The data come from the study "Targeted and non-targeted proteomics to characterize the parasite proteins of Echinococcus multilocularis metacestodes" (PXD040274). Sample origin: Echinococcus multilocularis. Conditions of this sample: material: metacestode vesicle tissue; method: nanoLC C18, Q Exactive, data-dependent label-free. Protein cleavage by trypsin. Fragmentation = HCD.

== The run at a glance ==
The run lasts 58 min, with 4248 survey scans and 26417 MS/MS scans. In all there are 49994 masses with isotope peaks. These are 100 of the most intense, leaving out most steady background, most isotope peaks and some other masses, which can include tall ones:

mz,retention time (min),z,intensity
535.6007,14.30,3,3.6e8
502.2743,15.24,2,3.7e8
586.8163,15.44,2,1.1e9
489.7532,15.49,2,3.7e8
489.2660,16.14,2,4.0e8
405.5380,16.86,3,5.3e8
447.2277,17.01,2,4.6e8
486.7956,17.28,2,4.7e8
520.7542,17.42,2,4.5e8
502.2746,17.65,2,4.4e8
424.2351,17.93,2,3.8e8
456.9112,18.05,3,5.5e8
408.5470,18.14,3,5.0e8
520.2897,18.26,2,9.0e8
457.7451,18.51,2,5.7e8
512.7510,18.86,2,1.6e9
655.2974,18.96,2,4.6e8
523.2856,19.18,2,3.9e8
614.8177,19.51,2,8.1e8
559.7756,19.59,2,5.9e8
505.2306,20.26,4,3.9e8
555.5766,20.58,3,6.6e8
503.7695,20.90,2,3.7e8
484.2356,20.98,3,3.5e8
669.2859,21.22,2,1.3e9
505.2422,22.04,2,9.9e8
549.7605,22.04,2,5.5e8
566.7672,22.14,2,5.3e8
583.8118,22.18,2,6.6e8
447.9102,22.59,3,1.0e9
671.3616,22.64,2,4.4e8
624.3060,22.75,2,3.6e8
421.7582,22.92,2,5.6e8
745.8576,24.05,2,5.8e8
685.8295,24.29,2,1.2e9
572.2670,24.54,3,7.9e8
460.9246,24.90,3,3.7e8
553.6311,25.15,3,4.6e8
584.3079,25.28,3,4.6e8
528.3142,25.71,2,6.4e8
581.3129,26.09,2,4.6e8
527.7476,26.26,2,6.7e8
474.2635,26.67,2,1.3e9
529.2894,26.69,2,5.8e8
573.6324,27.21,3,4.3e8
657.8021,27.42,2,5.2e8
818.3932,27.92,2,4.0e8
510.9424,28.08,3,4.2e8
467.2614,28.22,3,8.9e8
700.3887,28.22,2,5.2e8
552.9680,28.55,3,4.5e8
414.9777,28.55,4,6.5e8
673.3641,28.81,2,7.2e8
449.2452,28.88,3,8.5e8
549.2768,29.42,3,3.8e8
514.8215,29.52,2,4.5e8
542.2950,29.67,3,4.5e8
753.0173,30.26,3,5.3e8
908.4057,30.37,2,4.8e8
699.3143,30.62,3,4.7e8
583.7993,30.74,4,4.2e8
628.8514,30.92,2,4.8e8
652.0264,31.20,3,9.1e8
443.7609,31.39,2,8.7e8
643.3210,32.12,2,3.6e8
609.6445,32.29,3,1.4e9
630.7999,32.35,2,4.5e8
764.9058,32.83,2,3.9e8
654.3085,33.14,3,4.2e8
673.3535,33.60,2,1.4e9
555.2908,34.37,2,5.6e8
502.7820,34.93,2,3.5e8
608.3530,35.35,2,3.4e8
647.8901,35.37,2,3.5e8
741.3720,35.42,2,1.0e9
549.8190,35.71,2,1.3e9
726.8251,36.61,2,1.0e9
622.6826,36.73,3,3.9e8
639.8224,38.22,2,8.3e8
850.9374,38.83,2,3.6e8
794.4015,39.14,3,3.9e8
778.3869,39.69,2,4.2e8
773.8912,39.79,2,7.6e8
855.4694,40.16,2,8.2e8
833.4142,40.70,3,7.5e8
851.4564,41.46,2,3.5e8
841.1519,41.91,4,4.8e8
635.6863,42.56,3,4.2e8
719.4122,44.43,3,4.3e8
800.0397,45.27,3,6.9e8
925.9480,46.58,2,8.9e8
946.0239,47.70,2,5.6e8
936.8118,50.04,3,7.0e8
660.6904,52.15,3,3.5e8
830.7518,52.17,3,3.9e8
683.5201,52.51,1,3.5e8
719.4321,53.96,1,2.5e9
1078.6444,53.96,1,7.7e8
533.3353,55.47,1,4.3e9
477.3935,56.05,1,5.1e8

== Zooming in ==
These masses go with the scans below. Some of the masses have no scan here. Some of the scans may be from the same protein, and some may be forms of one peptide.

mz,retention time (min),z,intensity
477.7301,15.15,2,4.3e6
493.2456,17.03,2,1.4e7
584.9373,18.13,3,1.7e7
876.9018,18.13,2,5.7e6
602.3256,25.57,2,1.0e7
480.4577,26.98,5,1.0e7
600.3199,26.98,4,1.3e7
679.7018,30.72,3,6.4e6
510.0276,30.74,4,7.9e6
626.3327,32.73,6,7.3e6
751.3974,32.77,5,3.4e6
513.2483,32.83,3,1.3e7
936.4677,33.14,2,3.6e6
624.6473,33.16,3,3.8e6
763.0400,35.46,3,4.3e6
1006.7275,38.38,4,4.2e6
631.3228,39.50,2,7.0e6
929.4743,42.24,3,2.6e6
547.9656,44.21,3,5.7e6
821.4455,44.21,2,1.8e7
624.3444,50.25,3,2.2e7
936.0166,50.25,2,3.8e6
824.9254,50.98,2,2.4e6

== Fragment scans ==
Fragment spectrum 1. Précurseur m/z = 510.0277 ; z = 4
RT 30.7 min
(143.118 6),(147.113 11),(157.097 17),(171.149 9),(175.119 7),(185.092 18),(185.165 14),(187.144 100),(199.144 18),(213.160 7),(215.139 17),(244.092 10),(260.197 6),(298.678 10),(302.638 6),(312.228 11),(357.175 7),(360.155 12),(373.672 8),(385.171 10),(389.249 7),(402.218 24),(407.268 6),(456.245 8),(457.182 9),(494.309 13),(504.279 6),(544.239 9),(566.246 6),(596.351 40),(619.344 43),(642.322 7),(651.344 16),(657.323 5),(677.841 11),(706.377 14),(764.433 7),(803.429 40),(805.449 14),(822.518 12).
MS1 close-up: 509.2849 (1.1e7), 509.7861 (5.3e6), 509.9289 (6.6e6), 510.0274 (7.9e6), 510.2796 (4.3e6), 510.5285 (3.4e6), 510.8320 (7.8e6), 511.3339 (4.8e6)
Peak assignments: y1 (147.113), a2 (185.165), b2 (213.160), y2 (260.197), b4 (456.245), y4 (494.309), y11++ (642.322), y12++ (677.841)
First choice: VLNEIIAGC[Carbamidomethyl]SKEDIPHLK via the M+1 peak
Estimated confidence: highly likely, 90%

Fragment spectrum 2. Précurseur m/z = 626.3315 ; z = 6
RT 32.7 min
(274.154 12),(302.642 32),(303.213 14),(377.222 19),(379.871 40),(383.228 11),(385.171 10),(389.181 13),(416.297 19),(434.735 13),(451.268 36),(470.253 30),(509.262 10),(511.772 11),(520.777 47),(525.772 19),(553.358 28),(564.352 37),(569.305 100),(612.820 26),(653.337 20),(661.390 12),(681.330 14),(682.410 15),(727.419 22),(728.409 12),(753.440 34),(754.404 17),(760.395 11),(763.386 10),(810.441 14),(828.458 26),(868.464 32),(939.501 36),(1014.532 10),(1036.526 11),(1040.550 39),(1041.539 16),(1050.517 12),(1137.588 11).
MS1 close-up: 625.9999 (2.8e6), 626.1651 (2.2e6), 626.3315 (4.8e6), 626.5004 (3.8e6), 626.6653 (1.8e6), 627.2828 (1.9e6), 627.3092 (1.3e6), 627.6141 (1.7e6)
Peak assignments: y2 (303.213), y6++ (377.222), y10+++ (379.871), int PTIA (383.228), int PTAD (385.171), int PGFS (389.181), y3 (416.297), y7++ (434.735), b4 (451.268), y8++ (470.253), y14+++ (509.262), b9-H2O++ (511.772), b9++ (520.777), y4 (553.358), b5 (564.352), y10++ (569.305), y11++ (612.820), y5 (682.410), b6 (727.419), y6 (753.440), y14++ (763.386), b7-H2O (810.441), b7 (828.458), y7 (868.464), y8 (939.501), b18++ (1014.532), b9 (1040.550), y10 (1137.588)
First choice: SLIHLYTPDGEKYKPTIAPTPGFSPTADAEHLKR via the M+2 peak
Estimated confidence: highly likely, 90%

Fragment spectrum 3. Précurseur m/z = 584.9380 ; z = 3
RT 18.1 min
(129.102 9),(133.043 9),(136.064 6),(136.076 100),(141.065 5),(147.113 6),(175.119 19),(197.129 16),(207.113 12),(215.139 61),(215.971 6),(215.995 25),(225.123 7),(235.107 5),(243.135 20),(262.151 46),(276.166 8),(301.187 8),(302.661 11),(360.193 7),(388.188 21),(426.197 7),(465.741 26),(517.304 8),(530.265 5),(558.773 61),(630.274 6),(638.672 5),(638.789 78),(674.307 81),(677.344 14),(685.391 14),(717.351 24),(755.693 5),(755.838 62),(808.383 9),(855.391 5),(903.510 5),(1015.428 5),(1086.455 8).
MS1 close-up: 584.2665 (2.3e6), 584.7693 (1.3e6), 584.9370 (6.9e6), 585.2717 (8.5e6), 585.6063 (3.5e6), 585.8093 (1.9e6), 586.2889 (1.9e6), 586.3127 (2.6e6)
Peak assignments: immonium C(cam) (133.043), immonium Y (136.076), y1 (175.119), int YA-CO (207.113), a2 (215.139), b2-H2O (225.123), int YA (235.107), b2 (243.135), y2 (262.151), b3-H2O (388.188), y9++ (465.741), y10++ (530.265), y11++ (558.773), y12-NH3++ (630.274), y12++ (638.789), y13++ (674.307), y7 (717.351), y14++ (755.838)
First choice: ELYAC[Carbamidomethyl]GEGRPGTAESR
Estimated confidence: almost certain, 99%

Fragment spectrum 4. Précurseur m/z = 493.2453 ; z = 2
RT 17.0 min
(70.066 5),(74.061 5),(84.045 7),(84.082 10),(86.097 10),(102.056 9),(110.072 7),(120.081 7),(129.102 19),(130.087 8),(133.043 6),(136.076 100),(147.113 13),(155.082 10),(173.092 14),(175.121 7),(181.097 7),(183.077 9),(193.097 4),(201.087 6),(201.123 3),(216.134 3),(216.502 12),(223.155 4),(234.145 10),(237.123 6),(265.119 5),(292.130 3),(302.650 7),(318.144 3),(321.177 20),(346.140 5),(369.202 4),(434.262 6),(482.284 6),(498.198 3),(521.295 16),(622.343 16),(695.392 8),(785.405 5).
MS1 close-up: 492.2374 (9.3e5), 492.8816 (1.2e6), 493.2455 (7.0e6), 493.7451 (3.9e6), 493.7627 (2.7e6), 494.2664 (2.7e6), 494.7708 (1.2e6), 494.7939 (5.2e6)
Peak assignments: immonium T (74.061), immonium E-H2O (84.045), immonium K-NH3 (84.082), immonium L/I (86.097), a1 (102.056), y1-H2O (129.102), y1-NH3 (130.087), immonium Y (136.076), y1 (147.113), a2 (173.092), b2-H2O (183.077), b2 (201.087), int SI (201.123), y2-H2O (216.134), y2 (234.145), int YT-CO (237.123), int YT (265.119), y3 (321.177), b3-H2O (346.140), y4 (434.262), y5 (521.295), y6 (622.343), y7 (785.405)
First choice: EAYTSISSK
Estimated confidence: almost certain, 99%

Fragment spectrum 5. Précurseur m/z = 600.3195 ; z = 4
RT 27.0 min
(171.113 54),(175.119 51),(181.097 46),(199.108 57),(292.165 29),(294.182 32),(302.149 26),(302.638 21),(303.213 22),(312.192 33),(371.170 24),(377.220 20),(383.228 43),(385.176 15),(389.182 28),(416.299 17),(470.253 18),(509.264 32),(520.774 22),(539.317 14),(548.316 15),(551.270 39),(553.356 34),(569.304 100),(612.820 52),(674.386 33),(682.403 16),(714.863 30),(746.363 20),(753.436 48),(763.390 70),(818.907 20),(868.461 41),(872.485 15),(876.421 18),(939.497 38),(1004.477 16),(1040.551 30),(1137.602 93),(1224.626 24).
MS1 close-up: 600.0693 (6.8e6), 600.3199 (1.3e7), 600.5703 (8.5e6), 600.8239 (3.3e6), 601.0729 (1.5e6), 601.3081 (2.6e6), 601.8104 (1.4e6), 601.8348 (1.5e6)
Peak assignments: int PT-CO (171.113), y1 (175.119), int PT-H2O (181.097), int PT (199.108), b2 (292.165), int PTI-H2O (294.182), int PGF (302.149), y2 (303.213), int PTI (312.192), y6++ (377.220), int PTIA (383.228), int PGFS (389.182), y3 (416.299), y8++ (470.253), y14+++ (509.264), y9++ (520.774), y4 (553.356), y10++ (569.304), y11++ (612.820), b6 (674.386), y5 (682.403), y13++ (714.863), y6 (753.436), y14++ (763.390), y7 (868.461), b8 (872.485), y8 (939.497), y9 (1040.551), y10 (1137.602), y11 (1224.626)
First choice: YKPTIAPTPGFSPTADAEHLKR via the M+1 peak
Estimated confidence: almost certain, 99%

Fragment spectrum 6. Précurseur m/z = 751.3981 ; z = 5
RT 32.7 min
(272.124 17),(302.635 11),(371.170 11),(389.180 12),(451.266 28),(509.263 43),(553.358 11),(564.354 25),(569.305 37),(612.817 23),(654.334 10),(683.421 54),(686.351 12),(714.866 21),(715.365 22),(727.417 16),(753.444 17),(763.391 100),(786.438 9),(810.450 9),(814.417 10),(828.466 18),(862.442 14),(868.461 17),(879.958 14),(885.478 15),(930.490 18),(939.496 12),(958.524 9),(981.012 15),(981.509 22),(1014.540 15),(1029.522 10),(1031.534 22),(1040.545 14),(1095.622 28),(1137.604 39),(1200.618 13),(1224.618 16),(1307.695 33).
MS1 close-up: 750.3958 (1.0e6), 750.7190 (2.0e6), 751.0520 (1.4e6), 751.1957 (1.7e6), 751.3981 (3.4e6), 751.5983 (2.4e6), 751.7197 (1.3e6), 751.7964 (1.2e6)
Peak assignments: int PGFS (389.180), b4 (451.266), y14+++ (509.263), y4 (553.358), b5 (564.354), y10++ (569.305), y11++ (612.817), y12++ (686.351), y13++ (714.866), y13++ M+1 (715.365), b6 (727.417), y6 (753.444), y14++ (763.391), b7-H2O (810.450), b14-H2O++ (814.417), b7 (828.466), y16++ (862.442), y7 (868.461), y24+++ (885.478), y8 (939.496), b18++ (1014.540), b9 (1040.545), y10 (1137.604), y11 (1224.618), b24++ (1307.695)
First choice: SLIHLYTPDGEKYKPTIAPTPGFSPTADAEHLKR via the M+2 peak
Estimated confidence: highly likely, 90%

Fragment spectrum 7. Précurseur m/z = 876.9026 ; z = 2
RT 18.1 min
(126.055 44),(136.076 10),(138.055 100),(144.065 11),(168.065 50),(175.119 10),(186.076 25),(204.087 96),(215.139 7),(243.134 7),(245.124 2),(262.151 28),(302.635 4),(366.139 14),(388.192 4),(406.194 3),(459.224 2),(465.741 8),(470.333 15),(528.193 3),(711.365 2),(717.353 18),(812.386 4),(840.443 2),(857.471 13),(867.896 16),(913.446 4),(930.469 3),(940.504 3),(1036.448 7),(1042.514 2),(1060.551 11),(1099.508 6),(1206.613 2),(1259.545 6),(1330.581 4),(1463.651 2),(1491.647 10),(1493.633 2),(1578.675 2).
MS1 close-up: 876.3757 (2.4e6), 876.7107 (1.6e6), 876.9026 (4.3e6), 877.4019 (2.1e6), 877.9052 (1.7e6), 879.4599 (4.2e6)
The same neutral mass as scan 3, at another charge and at about the same time. The peaks in common include scan 3's b2, y1, y2, y7 and y9++.
Peak assignments: immonium Y (136.076), y1 (175.119), a2 (215.139), b2 (243.134), y2-NH3 (245.124), y2 (262.151), b3-H2O (388.192), b3 (406.194), b4-H2O (459.224), y9++ (465.741), y7 (717.353), y15++ (812.386), parent-H2O++ (867.896), y9-NH3 (913.446), y9 (930.469), b9 (1036.448), y11-NH3 (1099.508), y12-NH3 (1259.545), y13-NH3 (1330.581), a14 (1463.651), b14 (1491.647), y14-NH3 (1493.633), b15 (1578.675)
First choice: ELYAC[Carbamidomethyl]GEGRPGTAESR
Estimated confidence: highly likely, 90%

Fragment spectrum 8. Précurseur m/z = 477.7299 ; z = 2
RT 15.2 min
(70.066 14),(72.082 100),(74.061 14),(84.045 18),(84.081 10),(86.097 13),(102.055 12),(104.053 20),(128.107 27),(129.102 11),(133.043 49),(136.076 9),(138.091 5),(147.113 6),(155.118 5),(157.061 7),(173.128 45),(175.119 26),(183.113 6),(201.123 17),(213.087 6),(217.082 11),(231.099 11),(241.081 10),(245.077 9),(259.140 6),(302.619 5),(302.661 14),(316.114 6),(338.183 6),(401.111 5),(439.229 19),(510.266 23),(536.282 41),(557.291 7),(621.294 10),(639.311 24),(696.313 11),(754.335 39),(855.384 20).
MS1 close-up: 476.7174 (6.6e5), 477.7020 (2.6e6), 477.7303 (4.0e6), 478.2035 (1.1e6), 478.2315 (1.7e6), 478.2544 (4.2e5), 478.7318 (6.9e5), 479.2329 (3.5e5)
Peak assignments: immonium V (72.082), immonium T (74.061), immonium E-H2O (84.045), immonium E (102.055), immonium Y (136.076), a2 (173.128), y1 (175.119), b2-H2O (183.113), b2 (201.123), int TD (217.082), int DE (245.077), y2-NH3 (259.140), int DEA (316.114), y3 (439.229), y4 (510.266), y5-H2O (621.294), y5 (639.311), y6 (754.335), y7 (855.384)
First choice: VTDEAYTR
Estimated confidence: almost certain, 99%

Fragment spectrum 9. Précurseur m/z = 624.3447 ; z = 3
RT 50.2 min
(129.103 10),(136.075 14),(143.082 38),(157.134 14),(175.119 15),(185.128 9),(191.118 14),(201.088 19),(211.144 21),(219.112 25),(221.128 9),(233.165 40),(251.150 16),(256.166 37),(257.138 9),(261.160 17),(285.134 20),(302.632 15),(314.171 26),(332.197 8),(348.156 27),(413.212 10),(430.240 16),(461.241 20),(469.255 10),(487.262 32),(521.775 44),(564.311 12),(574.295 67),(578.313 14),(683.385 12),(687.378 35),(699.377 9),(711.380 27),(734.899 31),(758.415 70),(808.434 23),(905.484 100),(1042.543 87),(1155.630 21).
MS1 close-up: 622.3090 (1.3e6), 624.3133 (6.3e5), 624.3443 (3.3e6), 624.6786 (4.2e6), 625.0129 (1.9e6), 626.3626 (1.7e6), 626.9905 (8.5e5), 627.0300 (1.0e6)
Peak assignments: b2 (143.082), int AL-CO (157.134), y1 (175.119), int AL (185.128), int FA-CO (191.118), int AE (201.088), int FA (219.112), int LF-CO (233.165), int LH (251.150), b3 (256.166), int HF-CO (257.138), int LF (261.160), int HF (285.134), int AEL (314.171), int ALF (332.197), int FAE (348.156), y4-NH3 (413.212), y4 (430.240), int LFAE (461.241), y5-H2O (469.255), y5 (487.262), y10++ (521.775), y6 (574.295), y11++ (578.313), y7 (687.378), y13++ (699.377), y14++ (734.899), y8 (758.415), y15++ (808.434), y9 (905.484), y10 (1042.543), y11 (1155.630)
First choice: AALFAELLHFAISGPGTR
Estimated confidence: almost certain, 99%

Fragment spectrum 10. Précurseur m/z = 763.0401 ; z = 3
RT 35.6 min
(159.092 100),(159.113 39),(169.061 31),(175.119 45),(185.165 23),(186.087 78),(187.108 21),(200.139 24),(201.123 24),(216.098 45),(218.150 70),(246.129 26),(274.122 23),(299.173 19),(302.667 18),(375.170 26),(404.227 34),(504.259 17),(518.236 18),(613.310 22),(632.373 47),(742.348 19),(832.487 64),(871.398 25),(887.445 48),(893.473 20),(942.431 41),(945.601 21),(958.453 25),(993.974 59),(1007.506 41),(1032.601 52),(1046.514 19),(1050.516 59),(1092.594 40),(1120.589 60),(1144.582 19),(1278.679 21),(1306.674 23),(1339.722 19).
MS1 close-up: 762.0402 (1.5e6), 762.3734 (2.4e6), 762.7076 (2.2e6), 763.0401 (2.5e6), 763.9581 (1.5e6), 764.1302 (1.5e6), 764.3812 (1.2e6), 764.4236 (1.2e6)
Peak assignments: y2-H2O (200.139), y2-NH3 (201.123), y2 (218.150), a2 (246.129), b2 (274.122), b3 (375.170), y9 (887.445), y19++ (1007.506)
First choice: C[Carbamidomethyl]LTPC[Carbamidomethyl]TLNQVVNPGLAESDAK
Estimated confidence: about even, 60%
Other contenders: none of these - about even, 40%

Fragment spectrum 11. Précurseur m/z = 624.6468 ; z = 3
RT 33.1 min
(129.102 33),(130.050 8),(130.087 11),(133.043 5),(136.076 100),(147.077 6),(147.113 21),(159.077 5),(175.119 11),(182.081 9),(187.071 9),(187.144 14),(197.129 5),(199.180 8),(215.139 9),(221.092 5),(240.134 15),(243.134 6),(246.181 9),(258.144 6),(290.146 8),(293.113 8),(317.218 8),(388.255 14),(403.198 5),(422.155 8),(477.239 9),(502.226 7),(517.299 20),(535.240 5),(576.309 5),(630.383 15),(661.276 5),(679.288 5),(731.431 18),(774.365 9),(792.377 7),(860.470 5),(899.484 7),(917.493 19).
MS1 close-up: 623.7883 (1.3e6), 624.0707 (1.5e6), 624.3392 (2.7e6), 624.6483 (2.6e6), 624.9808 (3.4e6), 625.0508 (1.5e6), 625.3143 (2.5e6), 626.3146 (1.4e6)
Peak assignments: y1-H2O (129.102), y1-NH3 (130.087), immonium Y (136.076), y1 (147.113), int GE-CO (159.077), int GE (187.071), int TL-CO (187.144), int TL-H2O (197.129), int TL (215.139), int YG (221.092), b2-H2O (240.134), int EL (243.134), y2 (246.181), b2 (258.144), int YE (293.113), y3 (317.218), y4 (388.255), b3-H2O (403.198), int YEE (422.155), y5 (517.299), int YEEL (535.240), y6 (630.383), b5-H2O (661.276), b5 (679.288), y7 (731.431), b6-H2O (774.365), b6 (792.377), y8 (860.470), y9-H2O (899.484), y9 (917.493)
First choice: EKYEELYGETLEAAVK
Estimated confidence: almost certain, 99%

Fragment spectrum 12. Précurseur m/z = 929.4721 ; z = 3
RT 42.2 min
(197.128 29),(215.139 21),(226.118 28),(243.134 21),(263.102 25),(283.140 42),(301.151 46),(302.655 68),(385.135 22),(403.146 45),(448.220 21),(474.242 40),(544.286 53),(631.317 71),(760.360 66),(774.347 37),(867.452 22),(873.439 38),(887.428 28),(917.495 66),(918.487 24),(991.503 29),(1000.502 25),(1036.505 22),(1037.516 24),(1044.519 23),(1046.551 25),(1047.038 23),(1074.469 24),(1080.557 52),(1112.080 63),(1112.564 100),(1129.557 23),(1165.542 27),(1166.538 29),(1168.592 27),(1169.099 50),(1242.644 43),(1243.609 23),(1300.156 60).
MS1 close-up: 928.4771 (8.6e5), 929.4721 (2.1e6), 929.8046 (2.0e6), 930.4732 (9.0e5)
Peak assignments: b4-H2O (385.135), b4 (403.146), y23+++ (867.452), y9 (917.495), y17-H2O++ (991.503), b10 (1044.519), y10 (1080.557)
First choice: ADTDLGTIKEKYEELYGETLEAAVK
Estimated confidence: about even, 60%
Other contenders: none of these - about even, 40%

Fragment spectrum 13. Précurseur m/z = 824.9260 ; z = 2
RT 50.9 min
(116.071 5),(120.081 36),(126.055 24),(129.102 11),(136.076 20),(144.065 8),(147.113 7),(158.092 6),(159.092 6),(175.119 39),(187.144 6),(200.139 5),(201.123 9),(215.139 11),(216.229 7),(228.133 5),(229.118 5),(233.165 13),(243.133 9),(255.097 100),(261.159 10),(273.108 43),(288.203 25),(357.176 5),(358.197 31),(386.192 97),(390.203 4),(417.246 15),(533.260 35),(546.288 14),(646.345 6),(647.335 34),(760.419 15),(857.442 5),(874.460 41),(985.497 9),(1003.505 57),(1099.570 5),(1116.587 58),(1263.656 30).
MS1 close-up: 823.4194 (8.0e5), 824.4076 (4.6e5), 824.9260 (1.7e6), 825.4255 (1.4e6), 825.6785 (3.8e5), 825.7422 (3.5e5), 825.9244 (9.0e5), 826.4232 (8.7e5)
Peak assignments: a1 (116.071), immonium F (120.081), b1 (144.065), y1-NH3 (158.092), y1 (175.119), int IT-CO (187.144), int NI-CO (200.139), int IT (215.139), int NI (228.133), int LF-CO (233.165), int EL (243.133), b2-H2O (255.097), int LF (261.159), b2 (273.108), y2 (288.203), int LEN (357.176), a3 (358.197), b3 (386.192), int ELF (390.203), y3 (417.246), b4 (533.260), y4 (546.288), b5 (646.345), y5 (647.335), y6 (760.419), y7-NH3 (857.442), y7 (874.460), y8 (1003.505), y9-NH3 (1099.570), y9 (1116.587), y10 (1263.656)
First choice: [Acetyl]-TELFLENITEEIR
Estimated confidence: almost certain, 99%

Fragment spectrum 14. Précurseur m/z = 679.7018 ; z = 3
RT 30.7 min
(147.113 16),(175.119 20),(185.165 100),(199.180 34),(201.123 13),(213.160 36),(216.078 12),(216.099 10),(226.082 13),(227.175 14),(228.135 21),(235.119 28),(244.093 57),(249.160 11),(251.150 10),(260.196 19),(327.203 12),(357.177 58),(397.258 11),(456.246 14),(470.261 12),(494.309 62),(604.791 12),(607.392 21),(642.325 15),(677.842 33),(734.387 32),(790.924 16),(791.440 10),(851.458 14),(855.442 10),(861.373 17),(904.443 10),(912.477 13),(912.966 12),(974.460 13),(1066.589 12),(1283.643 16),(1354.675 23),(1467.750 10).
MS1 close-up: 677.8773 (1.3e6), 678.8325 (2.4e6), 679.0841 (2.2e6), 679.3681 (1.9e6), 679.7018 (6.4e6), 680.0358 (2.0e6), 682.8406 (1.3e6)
Peak assignments: y1 (147.113), a2 (185.165), int II-CO (199.180), b2 (213.160), int NE-CO (216.099), int NE-H2O (226.082), int II (227.175), int LN (228.135), int PH (235.119), int NE (244.093), int HL (251.150), y2 (260.196), b3 (327.203), int LNE (357.177), y3 (397.258), b4 (456.246), int LNEI (470.261), y4 (494.309), y5 (607.392), y11++ (642.325), y12++ (677.842), y13++ (734.387), y14++ (790.924), y7 (851.458), y15++ (855.442), y16++ (912.477), y9 (1066.589), y11 (1283.643), y12 (1354.675), y13 (1467.750)
First choice: VLNEIIAGC[Carbamidomethyl]SKEDIPHLK via the M+1 peak
Estimated confidence: almost certain, 99%

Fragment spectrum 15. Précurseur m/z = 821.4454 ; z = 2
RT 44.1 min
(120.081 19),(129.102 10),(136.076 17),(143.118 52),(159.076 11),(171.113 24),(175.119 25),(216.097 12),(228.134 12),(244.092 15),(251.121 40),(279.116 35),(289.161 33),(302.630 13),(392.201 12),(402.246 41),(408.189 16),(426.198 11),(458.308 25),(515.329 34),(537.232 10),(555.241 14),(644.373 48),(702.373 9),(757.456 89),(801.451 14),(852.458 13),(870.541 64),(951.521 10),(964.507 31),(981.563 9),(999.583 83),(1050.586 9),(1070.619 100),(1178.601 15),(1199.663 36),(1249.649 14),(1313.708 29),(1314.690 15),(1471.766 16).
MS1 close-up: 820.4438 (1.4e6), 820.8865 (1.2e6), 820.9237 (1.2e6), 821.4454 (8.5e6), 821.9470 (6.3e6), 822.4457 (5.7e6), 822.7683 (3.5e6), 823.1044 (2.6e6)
Peak assignments: a2 (143.118), int GT (159.076), b2 (171.113), y1 (175.119), int TN (216.097), b3 (228.134), int NE (244.092), y3 (289.161), y4 (402.246), b5-NH3 (426.198), y5 (515.329), b6-NH3 (555.241), y6 (644.373), y7 (757.456), y8 (870.541), y9 (999.583), y10 (1070.619), y11 (1199.663), y12 (1313.708), y14 (1471.766)
First choice: GIGTNEAEIIEILGGR
Estimated confidence: almost certain, 99%
Probably co-isolated: MFLADVYVEDGIIR/2 at m/z 820.92, with b2 (279.116), b3 (392.201), y4 (458.308), y6 (702.373), y7 (801.451), y8 (964.507), y10 (1178.601), y11 (1249.649)

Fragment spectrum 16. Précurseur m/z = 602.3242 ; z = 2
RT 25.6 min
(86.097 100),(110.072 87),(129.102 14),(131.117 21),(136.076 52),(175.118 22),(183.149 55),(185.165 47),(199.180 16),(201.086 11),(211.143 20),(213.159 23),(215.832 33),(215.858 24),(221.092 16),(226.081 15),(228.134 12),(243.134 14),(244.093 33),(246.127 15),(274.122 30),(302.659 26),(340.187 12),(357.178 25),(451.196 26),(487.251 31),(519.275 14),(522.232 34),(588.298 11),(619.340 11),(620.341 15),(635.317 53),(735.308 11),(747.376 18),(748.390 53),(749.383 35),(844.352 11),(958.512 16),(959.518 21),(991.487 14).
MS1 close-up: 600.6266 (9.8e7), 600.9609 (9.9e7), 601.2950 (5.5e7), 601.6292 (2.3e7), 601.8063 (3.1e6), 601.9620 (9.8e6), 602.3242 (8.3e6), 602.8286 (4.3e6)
Peak assignments: immonium L/I (86.097), y1-H2O (129.102), a2 (185.165), b2 (213.159), int LNE (357.178), y4 (451.196), y5 (522.232), y6 (635.317), y9 (991.487)
First choice: VLNEIIAGC[Carbamidomethyl]SK
Estimated confidence: almost certain, 99%

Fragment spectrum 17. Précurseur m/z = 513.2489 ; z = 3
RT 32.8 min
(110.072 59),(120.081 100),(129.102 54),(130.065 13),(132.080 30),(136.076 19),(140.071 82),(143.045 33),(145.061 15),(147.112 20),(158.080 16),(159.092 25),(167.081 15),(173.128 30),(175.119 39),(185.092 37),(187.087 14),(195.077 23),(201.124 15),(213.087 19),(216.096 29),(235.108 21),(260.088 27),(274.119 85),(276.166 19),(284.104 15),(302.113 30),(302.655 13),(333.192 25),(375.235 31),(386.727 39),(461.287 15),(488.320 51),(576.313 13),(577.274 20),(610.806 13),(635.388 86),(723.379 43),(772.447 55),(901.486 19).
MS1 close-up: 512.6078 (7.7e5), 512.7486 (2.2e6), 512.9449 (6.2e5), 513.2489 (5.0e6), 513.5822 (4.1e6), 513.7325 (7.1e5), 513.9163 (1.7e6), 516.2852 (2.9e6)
Peak assignments: immonium H (110.072), immonium F (120.081), int SG (145.061), int VT-CO (173.128), y1 (175.119), int VT (201.124), b2-H2O (213.087), int SGD (260.088), y2 (276.166), y3 (375.235), y6++ (386.727), y4 (488.320), y10++ (610.806), y5 (635.388), y6 (772.447), y7 (901.486)
First choice: ETSGDFEHFLVTR
Estimated confidence: almost certain, 99%

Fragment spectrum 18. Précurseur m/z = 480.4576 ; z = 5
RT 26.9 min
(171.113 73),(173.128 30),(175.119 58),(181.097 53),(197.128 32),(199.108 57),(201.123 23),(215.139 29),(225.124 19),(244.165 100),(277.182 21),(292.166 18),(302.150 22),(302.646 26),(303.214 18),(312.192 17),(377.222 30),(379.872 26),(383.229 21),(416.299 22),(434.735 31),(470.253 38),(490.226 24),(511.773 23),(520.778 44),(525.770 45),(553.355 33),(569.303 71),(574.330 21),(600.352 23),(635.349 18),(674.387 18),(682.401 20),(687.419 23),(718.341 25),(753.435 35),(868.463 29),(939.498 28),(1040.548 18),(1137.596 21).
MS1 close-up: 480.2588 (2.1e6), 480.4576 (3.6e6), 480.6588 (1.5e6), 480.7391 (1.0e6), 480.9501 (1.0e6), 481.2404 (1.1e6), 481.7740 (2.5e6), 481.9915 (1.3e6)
Peak assignments: int PT-CO (171.113), y1 (175.119), int PT-H2O (181.097), int TI-H2O (197.128), int PT (199.108), int TI (215.139), y4++ (277.182), b2 (292.166), int PGF (302.150), y2 (303.214), int PTI (312.192), y6++ (377.222), y10+++ (379.872), int PTIA (383.229), y3 (416.299), y7++ (434.735), y8++ (470.253), y9-H2O++ (511.773), y9++ (520.778), y4 (553.355), y10++ (569.303), b6 (674.387), y5 (682.401), y6 (753.435), y7 (868.463), y8 (939.498), y9 (1040.548), y10 (1137.596)
First choice: YKPTIAPTPGFSPTADAEHLKR via the M+1 peak
Estimated confidence: almost certain, 99%

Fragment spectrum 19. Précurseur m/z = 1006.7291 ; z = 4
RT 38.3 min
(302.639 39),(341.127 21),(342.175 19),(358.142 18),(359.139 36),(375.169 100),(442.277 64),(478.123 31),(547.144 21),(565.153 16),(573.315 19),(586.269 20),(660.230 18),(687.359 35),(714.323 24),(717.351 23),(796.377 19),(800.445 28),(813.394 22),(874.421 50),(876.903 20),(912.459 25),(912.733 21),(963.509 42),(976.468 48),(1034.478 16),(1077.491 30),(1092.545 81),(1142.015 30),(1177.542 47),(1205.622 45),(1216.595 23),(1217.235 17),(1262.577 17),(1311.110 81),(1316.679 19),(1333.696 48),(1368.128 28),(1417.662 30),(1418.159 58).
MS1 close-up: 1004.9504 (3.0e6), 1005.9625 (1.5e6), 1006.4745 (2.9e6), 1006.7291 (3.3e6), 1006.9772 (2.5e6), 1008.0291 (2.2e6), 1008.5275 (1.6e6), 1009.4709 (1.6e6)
Peak assignments: int TPC[Carbamidomethyl]-H2O (341.127), int NQV (342.175), int TPC[Carbamidomethyl] (359.139), b3 (375.169), int PC[Carbamidomethyl]TLNQ (714.323), y7 (717.351), y25+++ (874.421), y16++ (876.903), y9-H2O (912.459), y18++ (976.468), y20++ (1077.491), y21++ (1142.015), y22++ (1177.542), y24++ (1262.577), y25++ (1311.110), y26++ (1368.128), y27++ (1417.662), y27++ M+1 (1418.159)
First choice: C[Carbamidomethyl]LTPC[Carbamidomethyl]TLNQVVNPGLAESDAKELYAC[Carbamidomethyl]GEGRPGTAESR via the M+3 peak
Estimated confidence: highly likely, 85%
Other contenders: none of these - less likely, 15%

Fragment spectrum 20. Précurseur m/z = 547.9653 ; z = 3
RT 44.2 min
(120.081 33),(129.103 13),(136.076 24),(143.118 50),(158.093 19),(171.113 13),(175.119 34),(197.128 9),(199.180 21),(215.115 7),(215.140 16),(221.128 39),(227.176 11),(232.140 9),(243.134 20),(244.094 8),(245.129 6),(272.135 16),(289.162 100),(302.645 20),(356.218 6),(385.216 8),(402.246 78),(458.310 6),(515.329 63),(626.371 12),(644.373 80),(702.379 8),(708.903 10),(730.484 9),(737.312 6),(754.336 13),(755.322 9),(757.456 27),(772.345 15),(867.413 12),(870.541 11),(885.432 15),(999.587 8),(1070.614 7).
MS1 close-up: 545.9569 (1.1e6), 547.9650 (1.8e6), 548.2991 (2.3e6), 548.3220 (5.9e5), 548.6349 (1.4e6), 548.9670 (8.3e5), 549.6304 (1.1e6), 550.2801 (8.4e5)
The same neutral mass as scan 15, at another charge and at about the same time. Recurring here: scan 15's y3, y4, y5, y6, y7, y8, y9 and y10.
Peak assignments: a2 (143.118), y1-NH3 (158.093), b2 (171.113), y1 (175.119), int II-CO (199.180), y2-NH3 (215.115), int EI-CO (215.140), int II (227.176), y2 (232.140), int EI (243.134), int NE (244.094), y3-NH3 (272.135), y3 (289.162), int EII (356.218), y4-NH3 (385.216), y4 (402.246), y5 (515.329), y6 (644.373), b8-H2O (754.336), b8-NH3 (755.322), y7 (757.456), b8 (772.345), b9-H2O (867.413), y8 (870.541), b9 (885.432), y9 (999.587), y10 (1070.614)
First choice: GIGTNEAEIIEILGGR
Estimated confidence: almost certain, 99%

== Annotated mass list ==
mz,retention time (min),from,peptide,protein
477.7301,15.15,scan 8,VTDEAYTR,Annexin (A0A068YE52)
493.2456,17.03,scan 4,EAYTSISSK,Annexin (A0A068YE52)
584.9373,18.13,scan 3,ELYAC[Carbamidomethyl]GEGRPGTAESR,Annexin (A0A068YE52)
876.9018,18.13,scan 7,ELYAC[Carbamidomethyl]GEGRPGTAESR,Annexin (A0A068YE52)
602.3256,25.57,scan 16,VLNEIIAGC[Carbamidomethyl]SK,Annexin (A0A068YE52)
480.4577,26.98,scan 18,YKPTIAPTPGFSPTADAEHLKR via the M+1 peak,Annexin (A0A068YE52)
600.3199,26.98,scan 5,YKPTIAPTPGFSPTADAEHLKR via the M+1 peak,Annexin (A0A068YE52)
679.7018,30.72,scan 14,VLNEIIAGC[Carbamidomethyl]SKEDIPHLK via the M+1 peak,Annexin (A0A068YE52)
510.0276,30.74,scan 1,VLNEIIAGC[Carbamidomethyl]SKEDIPHLK via the M+1 peak,Annexin (A0A068YE52)
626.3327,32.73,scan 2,SLIHLYTPDGEKYKPTIAPTPGFSPTADAEHLKR via the M+2 peak,Annexin (A0A068YE52)
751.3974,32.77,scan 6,SLIHLYTPDGEKYKPTIAPTPGFSPTADAEHLKR via the M+2 peak,Annexin (A0A068YE52)
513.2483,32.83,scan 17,ETSGDFEHFLVTR,Annexin (A0A068YE52)
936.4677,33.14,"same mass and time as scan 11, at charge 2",EKYEELYGETLEAAVK,Annexin (A0A068YE52)
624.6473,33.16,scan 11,EKYEELYGETLEAAVK,Annexin (A0A068YE52)
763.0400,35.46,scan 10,C[Carbamidomethyl]LTPC[Carbamidomethyl]TLNQVVNPGLAESDAK (uncertain),"Annexin (A0A068YE52), if the peptide is right"
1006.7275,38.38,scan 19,C[Carbamidomethyl]LTPC[Carbamidomethyl]TLNQVVNPGLAESDAKELYAC[Carbamidomethyl]GEGRPGTAESR via the M+3 peak,Annexin (A0A068YE52)
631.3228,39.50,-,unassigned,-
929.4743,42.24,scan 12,ADTDLGTIKEKYEELYGETLEAAVK (uncertain),"Annexin (A0A068YE52), if the peptide is right"
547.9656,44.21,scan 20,GIGTNEAEIIEILGGR,Annexin (A0A068YE52)
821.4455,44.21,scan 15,GIGTNEAEIIEILGGR,Annexin (A0A068YE52)
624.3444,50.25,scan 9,AALFAELLHFAISGPGTR,Annexin (A0A068YE52)
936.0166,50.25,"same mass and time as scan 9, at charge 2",AALFAELLHFAISGPGTR,Annexin (A0A068YE52)
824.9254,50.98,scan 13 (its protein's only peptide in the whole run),[Acetyl]-TELFLENITEEIR,FACT complex subunit SSRP1 (A0A068YG37) (rests on one peptide)

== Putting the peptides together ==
- Scans 1, 2, 3, 4, 5, 6, 7, 8, 9, 11, 14, 15, 16, 17, 18, 19 and 20: 12 peptides of Annexin (EmuJ_000925300, A0A068YE52). These scans cover residues 22-55, 59-74, 84-92, 138-155, 201-237, 252-259, 272-284, 292-309 and 330-345 of its 363 residues. Scans 10 and 12 may belong here too.